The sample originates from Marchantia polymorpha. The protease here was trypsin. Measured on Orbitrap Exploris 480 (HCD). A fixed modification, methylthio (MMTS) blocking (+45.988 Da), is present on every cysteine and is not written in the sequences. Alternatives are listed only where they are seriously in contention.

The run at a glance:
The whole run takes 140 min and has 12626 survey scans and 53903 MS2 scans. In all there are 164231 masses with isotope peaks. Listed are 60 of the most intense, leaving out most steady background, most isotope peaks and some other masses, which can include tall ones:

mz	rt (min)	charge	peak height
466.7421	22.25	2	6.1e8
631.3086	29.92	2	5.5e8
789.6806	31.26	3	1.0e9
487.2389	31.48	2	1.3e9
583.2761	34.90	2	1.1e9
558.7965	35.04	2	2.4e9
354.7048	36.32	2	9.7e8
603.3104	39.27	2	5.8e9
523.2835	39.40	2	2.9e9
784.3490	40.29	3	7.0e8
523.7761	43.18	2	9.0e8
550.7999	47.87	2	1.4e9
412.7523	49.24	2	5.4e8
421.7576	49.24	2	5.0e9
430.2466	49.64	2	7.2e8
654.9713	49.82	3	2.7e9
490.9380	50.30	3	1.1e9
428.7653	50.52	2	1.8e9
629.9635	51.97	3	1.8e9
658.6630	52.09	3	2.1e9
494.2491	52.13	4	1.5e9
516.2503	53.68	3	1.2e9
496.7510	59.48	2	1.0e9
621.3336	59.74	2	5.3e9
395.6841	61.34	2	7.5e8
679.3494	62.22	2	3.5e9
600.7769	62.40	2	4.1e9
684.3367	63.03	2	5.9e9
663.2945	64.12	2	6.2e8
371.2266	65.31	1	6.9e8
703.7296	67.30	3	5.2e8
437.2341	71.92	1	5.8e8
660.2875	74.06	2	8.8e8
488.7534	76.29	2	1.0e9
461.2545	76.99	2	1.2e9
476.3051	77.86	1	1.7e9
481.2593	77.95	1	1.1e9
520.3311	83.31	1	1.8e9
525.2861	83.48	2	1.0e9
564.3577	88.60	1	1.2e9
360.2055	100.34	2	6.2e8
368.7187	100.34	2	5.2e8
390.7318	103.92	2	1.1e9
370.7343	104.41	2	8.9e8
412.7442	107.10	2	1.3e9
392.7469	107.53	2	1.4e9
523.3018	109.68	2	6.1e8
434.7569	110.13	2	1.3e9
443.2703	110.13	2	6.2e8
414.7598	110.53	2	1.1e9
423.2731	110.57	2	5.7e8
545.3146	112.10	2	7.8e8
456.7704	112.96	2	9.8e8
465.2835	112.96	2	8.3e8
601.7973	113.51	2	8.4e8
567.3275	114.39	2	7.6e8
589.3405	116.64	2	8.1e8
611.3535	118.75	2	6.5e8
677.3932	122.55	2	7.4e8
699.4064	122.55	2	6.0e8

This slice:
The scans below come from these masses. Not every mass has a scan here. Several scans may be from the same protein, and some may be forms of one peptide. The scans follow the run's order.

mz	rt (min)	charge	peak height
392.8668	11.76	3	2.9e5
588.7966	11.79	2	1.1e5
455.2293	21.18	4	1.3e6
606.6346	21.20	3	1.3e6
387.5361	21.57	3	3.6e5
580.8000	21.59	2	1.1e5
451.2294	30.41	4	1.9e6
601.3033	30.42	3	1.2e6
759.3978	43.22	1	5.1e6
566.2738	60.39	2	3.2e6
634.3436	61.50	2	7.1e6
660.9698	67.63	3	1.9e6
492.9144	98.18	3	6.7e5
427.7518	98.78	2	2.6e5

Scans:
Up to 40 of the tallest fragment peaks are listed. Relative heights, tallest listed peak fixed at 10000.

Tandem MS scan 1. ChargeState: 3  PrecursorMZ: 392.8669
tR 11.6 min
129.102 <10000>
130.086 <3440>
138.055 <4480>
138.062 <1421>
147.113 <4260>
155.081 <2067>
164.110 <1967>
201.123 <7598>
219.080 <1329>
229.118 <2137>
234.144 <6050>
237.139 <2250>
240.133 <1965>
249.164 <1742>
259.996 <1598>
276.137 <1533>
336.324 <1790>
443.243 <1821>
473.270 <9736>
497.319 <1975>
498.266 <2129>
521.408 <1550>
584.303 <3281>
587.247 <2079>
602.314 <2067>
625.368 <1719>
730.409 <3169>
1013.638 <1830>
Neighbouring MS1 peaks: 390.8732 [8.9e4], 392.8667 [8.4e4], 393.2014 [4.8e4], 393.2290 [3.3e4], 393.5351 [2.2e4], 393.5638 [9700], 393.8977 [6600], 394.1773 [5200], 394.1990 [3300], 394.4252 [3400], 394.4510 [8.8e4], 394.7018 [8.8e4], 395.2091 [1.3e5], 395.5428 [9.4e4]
First choice: VEAM(ox)KEPAASK (99%)
Protein: RCK N-terminal domain-containing protein (MARPO_0055s0072, A0A2R6WVD4)
Peaks accounted for: y1-H2O = 129.102 | y1-NH3 = 130.086 | y1 = 147.113 | a2 = 201.123 | int(AM(ox)) = 219.080 | b2 = 229.118 | y2 = 234.144 | y5²⁺ = 237.139 | int(PAA) = 240.133 | int(M(ox)K) = 276.137 | y5 = 473.270 | y6-H2O = 584.303 | y6 = 602.314 | y7 = 730.409

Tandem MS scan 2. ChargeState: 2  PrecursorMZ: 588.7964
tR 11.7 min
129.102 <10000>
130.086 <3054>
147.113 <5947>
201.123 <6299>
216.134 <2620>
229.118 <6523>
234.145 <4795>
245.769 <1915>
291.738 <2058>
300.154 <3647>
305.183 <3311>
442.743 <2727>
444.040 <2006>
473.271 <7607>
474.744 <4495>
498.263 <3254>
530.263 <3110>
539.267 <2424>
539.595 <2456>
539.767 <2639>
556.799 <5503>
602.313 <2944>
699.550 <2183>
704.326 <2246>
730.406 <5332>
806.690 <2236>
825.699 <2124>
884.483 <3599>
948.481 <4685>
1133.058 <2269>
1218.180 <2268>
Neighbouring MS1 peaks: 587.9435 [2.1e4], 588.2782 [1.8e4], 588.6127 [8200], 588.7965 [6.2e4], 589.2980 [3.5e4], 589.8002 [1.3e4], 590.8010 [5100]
The same neutral mass as scan 1, in a different charge state and at about the same time. Recurring here: scan 1's b2, y1, y2, y5, y6 and y7.
First choice: VEAM(ox)KEPAASK (99%)
Protein: RCK N-terminal domain-containing protein (MARPO_0055s0072, A0A2R6WVD4)
Peaks accounted for: y1-H2O = 129.102 | y1-NH3 = 130.086 | y1 = 147.113 | a2 = 201.123 | y2-H2O = 216.134 | b2 = 229.118 | y2 = 234.145 | b3 = 300.154 | y3 = 305.183 | y9-CH4SO²⁺ = 442.743 | y5 = 473.271 | y9²⁺ = 474.744 | y10-H2O²⁺ = 530.263 | y10²⁺ = 539.267 | y10²⁺ isotope = 539.767 | parent-CH4SO²⁺ = 556.799 | y6 = 602.313 | b6 = 704.326 | y7 = 730.406 | y9-CH4SO = 884.483 | y9 = 948.481

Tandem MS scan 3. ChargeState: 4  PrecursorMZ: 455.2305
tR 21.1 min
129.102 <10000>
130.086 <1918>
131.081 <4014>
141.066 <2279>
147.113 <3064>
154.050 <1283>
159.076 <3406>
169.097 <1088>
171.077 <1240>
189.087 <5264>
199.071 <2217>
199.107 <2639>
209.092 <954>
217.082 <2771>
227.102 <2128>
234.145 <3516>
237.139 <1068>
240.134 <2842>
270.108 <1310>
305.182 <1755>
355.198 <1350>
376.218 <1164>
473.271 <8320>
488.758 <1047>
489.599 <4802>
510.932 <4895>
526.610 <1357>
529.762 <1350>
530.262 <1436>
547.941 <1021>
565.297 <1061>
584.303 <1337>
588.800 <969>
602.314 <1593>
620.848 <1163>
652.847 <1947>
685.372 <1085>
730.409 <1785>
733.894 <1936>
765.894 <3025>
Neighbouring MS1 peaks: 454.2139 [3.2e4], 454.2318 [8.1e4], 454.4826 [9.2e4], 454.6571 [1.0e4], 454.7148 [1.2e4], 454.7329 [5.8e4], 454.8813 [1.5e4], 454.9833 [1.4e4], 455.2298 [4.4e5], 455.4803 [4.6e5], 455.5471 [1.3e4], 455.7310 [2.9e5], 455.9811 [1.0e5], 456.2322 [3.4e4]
Against scan 1, the neutral mass is about 641.31 Da heavier. Shared peaks include scan 1's y1, y2, y5, y5²⁺, y6 and y7.
First choice: ASEPEKVEAM(ox)KEPAASK (99%)
Protein: RCK N-terminal domain-containing protein (MARPO_0055s0072, A0A2R6WVD4)
Peaks accounted for: y1-H2O = 129.102 | y1-NH3 = 130.086 | a2 = 131.081 | b2-H2O = 141.066 | y1 = 147.113 | b2 = 159.076 | int(PA) = 169.097 | int(SE-CO) = 189.087 | int(SE-H2O) = 199.071 | int(EP-CO) = 199.107 | int(EP-H2O) = 209.092 | int(SE) = 217.082 | int(EP) = 227.102 | y2 = 234.145 | y5²⁺ = 237.139 | int(PAA) = 240.134 | b3-H2O = 270.108 | y3 = 305.182 | int(PEK) = 355.198 | y4 = 376.218 | y5 = 473.271 | y14³⁺ = 510.932 | y10-H2O²⁺ = 530.262 | y6-H2O = 584.303 | y11²⁺ = 588.800 | y6 = 602.314 | y12-CH4SO²⁺ = 620.848 | y12²⁺ = 652.847 | y7 = 730.409 | y14-CH4SO²⁺ = 733.894 | y14²⁺ = 765.894

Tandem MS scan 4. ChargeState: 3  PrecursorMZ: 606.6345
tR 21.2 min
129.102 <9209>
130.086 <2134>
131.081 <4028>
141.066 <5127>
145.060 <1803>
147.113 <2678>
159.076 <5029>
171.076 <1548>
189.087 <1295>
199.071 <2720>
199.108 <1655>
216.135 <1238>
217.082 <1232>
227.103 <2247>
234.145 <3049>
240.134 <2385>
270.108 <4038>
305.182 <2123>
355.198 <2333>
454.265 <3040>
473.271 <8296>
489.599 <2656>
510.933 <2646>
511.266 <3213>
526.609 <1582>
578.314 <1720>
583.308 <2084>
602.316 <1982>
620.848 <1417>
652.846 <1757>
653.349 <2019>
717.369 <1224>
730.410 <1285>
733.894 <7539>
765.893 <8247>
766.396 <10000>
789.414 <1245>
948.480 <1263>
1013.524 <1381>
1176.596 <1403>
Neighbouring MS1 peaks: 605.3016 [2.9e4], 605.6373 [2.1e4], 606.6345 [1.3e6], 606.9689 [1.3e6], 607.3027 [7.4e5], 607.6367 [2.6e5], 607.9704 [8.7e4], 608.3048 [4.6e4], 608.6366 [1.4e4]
The same neutral mass as scan 3, in a different charge state and at about the same time. Shared peaks include that scan's y2, y3, y5, y6, y7, y12²⁺, y14²⁺ and y14³⁺.
First choice: ASEPEKVEAM(ox)KEPAASK (99%)
Protein: RCK N-terminal domain-containing protein (MARPO_0055s0072, A0A2R6WVD4)
Peaks accounted for: y1-H2O = 129.102 | y1-NH3 = 130.086 | a2 = 131.081 | b2-H2O = 141.066 | y1 = 147.113 | b2 = 159.076 | int(SE-CO) = 189.087 | int(SE-H2O) = 199.071 | int(EP-CO) = 199.108 | y2-H2O = 216.135 | int(SE) = 217.082 | int(EP) = 227.103 | y2 = 234.145 | int(PAA) = 240.134 | b3-H2O = 270.108 | y3 = 305.182 | int(PEK) = 355.198 | int(PEKV) = 454.265 | y5 = 473.271 | y14³⁺ = 510.933 | y14³⁺ isotope = 511.266 | int(PEKVE) = 583.308 | y6 = 602.316 | y12-CH4SO²⁺ = 620.848 | y12²⁺ = 652.846 | y12²⁺ isotope = 653.349 | y13²⁺ = 717.369 | y7 = 730.410 | y14-CH4SO²⁺ = 733.894 | y14²⁺ = 765.893 | y14²⁺ isotope = 766.396 | y9 = 948.480 | y10-CH4SO = 1013.524 | y11 = 1176.596

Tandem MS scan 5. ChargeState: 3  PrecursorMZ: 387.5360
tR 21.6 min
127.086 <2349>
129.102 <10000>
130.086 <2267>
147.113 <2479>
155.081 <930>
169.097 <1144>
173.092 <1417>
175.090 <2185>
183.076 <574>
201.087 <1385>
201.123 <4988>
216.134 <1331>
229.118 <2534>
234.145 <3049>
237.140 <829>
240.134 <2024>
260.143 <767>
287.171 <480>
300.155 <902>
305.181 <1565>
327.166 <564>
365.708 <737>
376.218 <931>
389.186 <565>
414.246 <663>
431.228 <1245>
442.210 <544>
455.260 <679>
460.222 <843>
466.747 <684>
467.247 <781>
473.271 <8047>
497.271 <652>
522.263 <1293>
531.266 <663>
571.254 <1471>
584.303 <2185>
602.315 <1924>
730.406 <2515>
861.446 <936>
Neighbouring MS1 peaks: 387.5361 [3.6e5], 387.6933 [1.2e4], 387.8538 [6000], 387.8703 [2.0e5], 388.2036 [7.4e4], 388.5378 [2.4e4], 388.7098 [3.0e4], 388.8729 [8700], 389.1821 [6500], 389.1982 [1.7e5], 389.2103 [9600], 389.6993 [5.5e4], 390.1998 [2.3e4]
Compared with scan 2, the neutral mass is about 15.99 Da lighter. The peaks in common include scan 2's b2, b3, y1, y2, y3, y5, y6 and y7. Moved by the same mass, divided by the ion's charge: scan 2's y9²⁺ to 466.747, y10²⁺ to 531.266.
First choice: VEAMKEPAASK (99%)
Protein: RCK N-terminal domain-containing protein (MARPO_0055s0072, A0A2R6WVD4)
Peaks accounted for: y1-H2O = 129.102 | y1-NH3 = 130.086 | y1 = 147.113 | int(PA) = 169.097 | int(EA-CO) = 173.092 | int(EA-H2O) = 183.076 | int(EA) = 201.087 | a2 = 201.123 | y2-H2O = 216.134 | b2 = 229.118 | y2 = 234.145 | y5²⁺ = 237.140 | int(PAA) = 240.134 | int(MK) = 260.143 | y3-H2O = 287.171 | b3 = 300.155 | y3 = 305.181 | int(PAAS) = 327.166 | y7²⁺ = 365.708 | y4 = 376.218 | int(MKE) = 389.186 | y8²⁺ = 431.228 | y5-H2O = 455.260 | int(EAMK) = 460.222 | y9²⁺ = 466.747 | y9²⁺ isotope = 467.247 | y5 = 473.271 | y10-H2O²⁺ = 522.263 | y10²⁺ = 531.266 | y6-H2O = 584.303 | y6 = 602.315 | y7 = 730.406 | y8 = 861.446

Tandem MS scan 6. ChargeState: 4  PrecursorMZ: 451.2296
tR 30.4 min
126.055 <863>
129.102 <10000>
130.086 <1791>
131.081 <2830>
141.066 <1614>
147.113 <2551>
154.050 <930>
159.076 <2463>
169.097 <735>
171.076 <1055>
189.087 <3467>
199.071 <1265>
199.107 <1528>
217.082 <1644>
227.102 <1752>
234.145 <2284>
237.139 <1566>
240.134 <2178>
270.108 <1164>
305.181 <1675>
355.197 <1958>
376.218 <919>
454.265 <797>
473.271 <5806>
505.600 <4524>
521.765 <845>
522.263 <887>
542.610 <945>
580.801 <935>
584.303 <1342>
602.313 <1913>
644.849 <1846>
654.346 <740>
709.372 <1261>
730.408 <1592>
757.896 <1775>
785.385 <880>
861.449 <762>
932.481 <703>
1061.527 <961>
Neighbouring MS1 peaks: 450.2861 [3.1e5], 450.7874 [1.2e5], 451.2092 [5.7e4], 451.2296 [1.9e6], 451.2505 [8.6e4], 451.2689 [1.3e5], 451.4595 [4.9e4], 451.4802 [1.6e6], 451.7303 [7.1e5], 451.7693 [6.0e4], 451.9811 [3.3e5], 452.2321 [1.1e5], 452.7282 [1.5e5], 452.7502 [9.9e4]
Relative to scan 4, this peptide measures about 15.99 Da lighter. Recurring here: scan 4's b2, y1, y2, y3, y5, y6 and y7. Moved by the same mass, divided by the ion's charge: that scan's y9 to 932.481, y12²⁺ to 644.849, y13²⁺ to 709.372, y14²⁺ to 757.896, y14³⁺ to 505.600.
First choice: ASEPEKVEAMKEPAASK (99%)
Protein: RCK N-terminal domain-containing protein (MARPO_0055s0072, A0A2R6WVD4)
Peaks accounted for: y1-H2O = 129.102 | y1-NH3 = 130.086 | a2 = 131.081 | b2-H2O = 141.066 | y1 = 147.113 | b2 = 159.076 | int(PA) = 169.097 | int(SE-CO) = 189.087 | int(SE-H2O) = 199.071 | int(EP-CO) = 199.107 | int(SE) = 217.082 | int(EP) = 227.102 | y2 = 234.145 | y5²⁺ = 237.139 | int(PAA) = 240.134 | b3-H2O = 270.108 | y3 = 305.181 | int(PEK) = 355.197 | y4 = 376.218 | int(PEKV) = 454.265 | y5 = 473.271 | y14³⁺ = 505.600 | y10-H2O²⁺ = 522.263 | y11²⁺ = 580.801 | y6-H2O = 584.303 | y6 = 602.313 | y12²⁺ = 644.849 | int(PEKVEA) = 654.346 | y13²⁺ = 709.372 | y7 = 730.408 | y14²⁺ = 757.896 | y8 = 861.449 | y9 = 932.481 | y10 = 1061.527

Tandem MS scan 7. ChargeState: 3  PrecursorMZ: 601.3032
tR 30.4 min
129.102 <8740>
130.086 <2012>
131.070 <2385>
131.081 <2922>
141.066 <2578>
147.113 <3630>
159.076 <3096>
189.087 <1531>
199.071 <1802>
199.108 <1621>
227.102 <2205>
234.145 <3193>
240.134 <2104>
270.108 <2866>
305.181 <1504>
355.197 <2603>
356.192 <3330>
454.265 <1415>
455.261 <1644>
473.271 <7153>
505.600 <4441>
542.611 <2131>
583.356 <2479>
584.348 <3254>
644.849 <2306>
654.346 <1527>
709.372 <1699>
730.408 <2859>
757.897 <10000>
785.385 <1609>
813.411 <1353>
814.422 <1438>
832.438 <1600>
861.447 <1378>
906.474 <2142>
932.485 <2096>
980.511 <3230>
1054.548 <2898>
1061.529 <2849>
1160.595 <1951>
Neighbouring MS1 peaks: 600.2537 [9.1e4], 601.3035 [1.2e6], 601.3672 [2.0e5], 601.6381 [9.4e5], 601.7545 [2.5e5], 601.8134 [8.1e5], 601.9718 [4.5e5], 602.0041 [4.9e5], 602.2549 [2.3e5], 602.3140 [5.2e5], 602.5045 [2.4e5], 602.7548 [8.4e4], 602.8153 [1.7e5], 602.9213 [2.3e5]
The same neutral mass as scan 6, in a different charge state and at about the same time. Shared peaks include that scan's y7, y8, y9, y10, y12²⁺, y13²⁺, y14²⁺ and y14³⁺.
First choice: ASEPEKVEAMKEPAASK (99%)
Protein: RCK N-terminal domain-containing protein (MARPO_0055s0072, A0A2R6WVD4)
Peaks accounted for: y1-H2O = 129.102 | y1-NH3 = 130.086 | a2 = 131.081 | b2-H2O = 141.066 | y1 = 147.113 | b2 = 159.076 | int(EP-CO) = 199.108 | int(EP) = 227.102 | y2 = 234.145 | int(PAA) = 240.134 | b3-H2O = 270.108 | y3 = 305.181 | int(PEK) = 355.197 | int(PEKV) = 454.265 | y5-H2O = 455.261 | y5 = 473.271 | y14³⁺ = 505.600 | y12²⁺ = 644.849 | int(PEKVEA) = 654.346 | y13²⁺ = 709.372 | y7 = 730.408 | y14²⁺ = 757.897 | y15-H2O²⁺ = 813.411 | y8 = 861.447 | y9 = 932.485 | y10 = 1061.529 | y11 = 1160.595

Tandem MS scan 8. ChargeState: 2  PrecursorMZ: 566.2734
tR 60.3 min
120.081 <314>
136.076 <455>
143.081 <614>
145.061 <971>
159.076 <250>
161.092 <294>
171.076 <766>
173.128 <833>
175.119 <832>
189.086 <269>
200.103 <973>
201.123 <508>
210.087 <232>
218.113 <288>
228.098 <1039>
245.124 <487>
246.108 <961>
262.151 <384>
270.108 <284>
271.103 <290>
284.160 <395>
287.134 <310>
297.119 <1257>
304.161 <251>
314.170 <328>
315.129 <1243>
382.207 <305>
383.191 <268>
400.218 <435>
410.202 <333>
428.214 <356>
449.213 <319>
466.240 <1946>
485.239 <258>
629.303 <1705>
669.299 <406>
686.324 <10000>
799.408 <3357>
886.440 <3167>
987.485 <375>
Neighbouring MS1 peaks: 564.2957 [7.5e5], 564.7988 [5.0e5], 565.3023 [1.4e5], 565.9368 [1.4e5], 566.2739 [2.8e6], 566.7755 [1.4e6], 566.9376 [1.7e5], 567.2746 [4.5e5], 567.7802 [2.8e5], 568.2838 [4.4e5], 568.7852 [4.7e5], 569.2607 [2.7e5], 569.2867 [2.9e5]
First choice: SGTSLGYGFSR (99%)
Protein: RCK N-terminal domain-containing protein (MARPO_0055s0072, A0A2R6WVD4)
Peaks accounted for: imm(F) = 120.081 | imm(Y) = 136.076 | b2 = 145.061 | int(GT) = 159.076 | int(TS-CO) = 161.092 | int(TS-H2O) = 171.076 | int(SL-CO) = 173.128 | y1 = 175.119 | int(TS) = 189.086 | int(SL) = 201.123 | a3 = 218.113 | b3-H2O = 228.098 | y2-NH3 = 245.124 | b3 = 246.108 | y2 = 262.151 | b4-H2O = 315.129 | b5-H2O = 428.214 | y4-NH3 = 449.213 | y4 = 466.240 | b6-H2O = 485.239 | y5 = 629.303 | y6-NH3 = 669.299 | y6 = 686.324 | y7 = 799.408 | y8 = 886.440 | y9 = 987.485

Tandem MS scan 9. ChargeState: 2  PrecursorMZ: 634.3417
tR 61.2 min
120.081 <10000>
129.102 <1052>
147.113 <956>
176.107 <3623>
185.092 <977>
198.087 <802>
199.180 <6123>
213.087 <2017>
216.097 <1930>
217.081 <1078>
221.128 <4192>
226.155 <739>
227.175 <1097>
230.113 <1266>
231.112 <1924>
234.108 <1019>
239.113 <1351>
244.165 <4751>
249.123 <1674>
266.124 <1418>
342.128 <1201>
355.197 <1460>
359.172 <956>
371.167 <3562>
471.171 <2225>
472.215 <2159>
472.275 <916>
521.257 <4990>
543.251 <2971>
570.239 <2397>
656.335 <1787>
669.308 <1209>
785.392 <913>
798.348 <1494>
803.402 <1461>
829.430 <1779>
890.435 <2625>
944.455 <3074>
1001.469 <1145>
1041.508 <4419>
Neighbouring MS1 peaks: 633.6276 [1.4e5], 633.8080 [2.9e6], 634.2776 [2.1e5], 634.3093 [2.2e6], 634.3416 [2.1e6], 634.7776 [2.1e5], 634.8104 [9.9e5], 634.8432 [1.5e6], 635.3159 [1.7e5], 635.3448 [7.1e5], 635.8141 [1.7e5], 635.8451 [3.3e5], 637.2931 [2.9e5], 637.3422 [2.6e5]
First choice: IIPDEEVVEPK (99%)
Protein: RCK N-terminal domain-containing protein (MARPO_0055s0072, A0A2R6WVD4)
Peaks accounted for: y1-H2O = 129.102 | y1 = 147.113 | a2 = 199.180 | y2-H2O = 226.155 | b2 = 227.175 | y2 = 244.165 | int(PDE) = 342.128 | y3-H2O = 355.197 | int(PDEE) = 471.171 | y4 = 472.275 | y9²⁺ = 521.257 | int(PDEEV) = 570.239 | int(PDEEVV) = 669.308 | y7 = 829.430 | y8 = 944.455 | y9 = 1041.508

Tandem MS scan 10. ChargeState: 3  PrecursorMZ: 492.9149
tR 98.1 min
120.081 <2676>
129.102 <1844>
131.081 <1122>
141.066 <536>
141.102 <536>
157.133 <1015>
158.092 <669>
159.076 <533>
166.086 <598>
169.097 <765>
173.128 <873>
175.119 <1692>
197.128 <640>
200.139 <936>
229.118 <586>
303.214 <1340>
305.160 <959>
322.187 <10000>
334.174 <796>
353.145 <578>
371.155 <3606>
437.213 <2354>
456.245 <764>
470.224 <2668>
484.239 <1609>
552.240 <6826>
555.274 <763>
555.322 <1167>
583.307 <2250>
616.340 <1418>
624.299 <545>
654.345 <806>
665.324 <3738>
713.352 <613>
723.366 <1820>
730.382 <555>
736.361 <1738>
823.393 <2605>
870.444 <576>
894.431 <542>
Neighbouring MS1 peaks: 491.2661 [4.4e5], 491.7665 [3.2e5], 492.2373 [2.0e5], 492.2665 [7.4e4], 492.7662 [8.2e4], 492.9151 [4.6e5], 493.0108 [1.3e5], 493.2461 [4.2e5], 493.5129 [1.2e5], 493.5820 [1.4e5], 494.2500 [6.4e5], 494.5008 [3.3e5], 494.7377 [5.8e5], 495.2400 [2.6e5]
First choice: VPASDIASAIDDFR (99%)
Protein: RCK N-terminal domain-containing protein (MARPO_0055s0072, A0A2R6WVD4)
Peaks accounted for: imm(F) = 120.081 | int(AS-CO) = 131.081 | int(AS-H2O) = 141.066 | int(PA-CO) = 141.102 | y1-NH3 = 158.092 | int(AS) = 159.076 | int(PA) = 169.097 | y1 = 175.119 | b2 = 197.128 | int(DI) = 229.118 | y2-NH3 = 305.160 | y2 = 322.187 | int(PASD) = 371.155 | y3 = 437.213 | b5 = 470.224 | int(PASDI) = 484.239 | y4 = 552.240 | int(PASDIA) = 555.274 | b6 = 583.307 | b7 = 654.345 | y5 = 665.324 | b8-H2O = 723.366 | y6 = 736.361 | y7 = 823.393 | y8 = 894.431

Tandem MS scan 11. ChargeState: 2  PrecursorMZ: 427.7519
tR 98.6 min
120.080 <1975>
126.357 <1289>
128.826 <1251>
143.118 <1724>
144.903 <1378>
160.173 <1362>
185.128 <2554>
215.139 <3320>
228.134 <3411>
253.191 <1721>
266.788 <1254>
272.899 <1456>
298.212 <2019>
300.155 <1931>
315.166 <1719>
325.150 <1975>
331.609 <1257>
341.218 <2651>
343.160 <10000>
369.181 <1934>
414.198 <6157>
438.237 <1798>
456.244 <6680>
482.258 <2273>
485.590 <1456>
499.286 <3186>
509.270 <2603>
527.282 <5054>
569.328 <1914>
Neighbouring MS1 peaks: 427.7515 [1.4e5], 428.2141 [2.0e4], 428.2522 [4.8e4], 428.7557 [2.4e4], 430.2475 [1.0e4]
First choice: LDGGIIAVP (65%)
Protein: RCK N-terminal domain-containing protein (MARPO_0055s0072, A0A2R6WVD4), if the peptide is right
Peaks accounted for: y2 = 215.139 | int(GGI) = 228.134 | int(IIA) = 298.212 | a4 = 315.166 | b4-H2O = 325.150 | int(GGII) = 341.218 | b4 = 343.160 | b5-H2O = 438.237 | b5 = 456.244 | b6 = 569.328

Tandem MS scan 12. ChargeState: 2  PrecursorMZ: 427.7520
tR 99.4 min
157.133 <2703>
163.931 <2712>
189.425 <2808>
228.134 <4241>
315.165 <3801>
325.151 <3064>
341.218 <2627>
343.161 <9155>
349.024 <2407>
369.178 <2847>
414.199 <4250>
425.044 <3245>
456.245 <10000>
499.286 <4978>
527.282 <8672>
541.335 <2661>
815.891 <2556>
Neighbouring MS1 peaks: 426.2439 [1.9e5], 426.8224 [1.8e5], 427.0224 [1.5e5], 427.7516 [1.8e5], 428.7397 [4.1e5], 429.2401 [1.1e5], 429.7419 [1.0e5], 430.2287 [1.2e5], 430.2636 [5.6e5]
First choice: LDGGIIAVP (45%)
Protein: RCK N-terminal domain-containing protein (MARPO_0055s0072, A0A2R6WVD4), if the peptide is right
Peaks accounted for: int(GGI) = 228.134 | a4 = 315.165 | b4-H2O = 325.151 | int(GGII) = 341.218 | b4 = 343.161 | b5 = 456.245

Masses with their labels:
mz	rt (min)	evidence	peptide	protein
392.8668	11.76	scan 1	VEAM(ox)KEPAASK	RCK N-terminal domain-containing protein (A0A2R6WVD4)
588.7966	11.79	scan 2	VEAM(ox)KEPAASK	RCK N-terminal domain-containing protein (A0A2R6WVD4)
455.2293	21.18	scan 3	ASEPEKVEAM(ox)KEPAASK	RCK N-terminal domain-containing protein (A0A2R6WVD4)
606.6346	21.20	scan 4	ASEPEKVEAM(ox)KEPAASK	RCK N-terminal domain-containing protein (A0A2R6WVD4)
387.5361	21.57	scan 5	VEAMKEPAASK	RCK N-terminal domain-containing protein (A0A2R6WVD4)
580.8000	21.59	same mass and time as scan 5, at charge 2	VEAMKEPAASK	RCK N-terminal domain-containing protein (A0A2R6WVD4)
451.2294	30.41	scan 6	ASEPEKVEAMKEPAASK	RCK N-terminal domain-containing protein (A0A2R6WVD4)
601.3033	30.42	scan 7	ASEPEKVEAMKEPAASK	RCK N-terminal domain-containing protein (A0A2R6WVD4)
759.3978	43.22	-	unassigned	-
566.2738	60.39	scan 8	SGTSLGYGFSR	RCK N-terminal domain-containing protein (A0A2R6WVD4)
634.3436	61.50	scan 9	IIPDEEVVEPK	RCK N-terminal domain-containing protein (A0A2R6WVD4)
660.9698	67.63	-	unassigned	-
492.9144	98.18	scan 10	VPASDIASAIDDFR	RCK N-terminal domain-containing protein (A0A2R6WVD4)
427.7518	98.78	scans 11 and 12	LDGGIIAVP (uncertain)	RCK N-terminal domain-containing protein (A0A2R6WVD4), if the peptide is right

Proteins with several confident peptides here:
- Scans 1, 2, 3, 4, 5, 6, 7, 8, 9 and 10: 5 peptides of RCK N-terminal domain-containing protein (MARPO_0055s0072, A0A2R6WVD4). These scans cover residues 583-599, 1254-1267, 1281-1291 and 1302-1312 of its 1321 residues. Scans 11 and 12 may belong here too.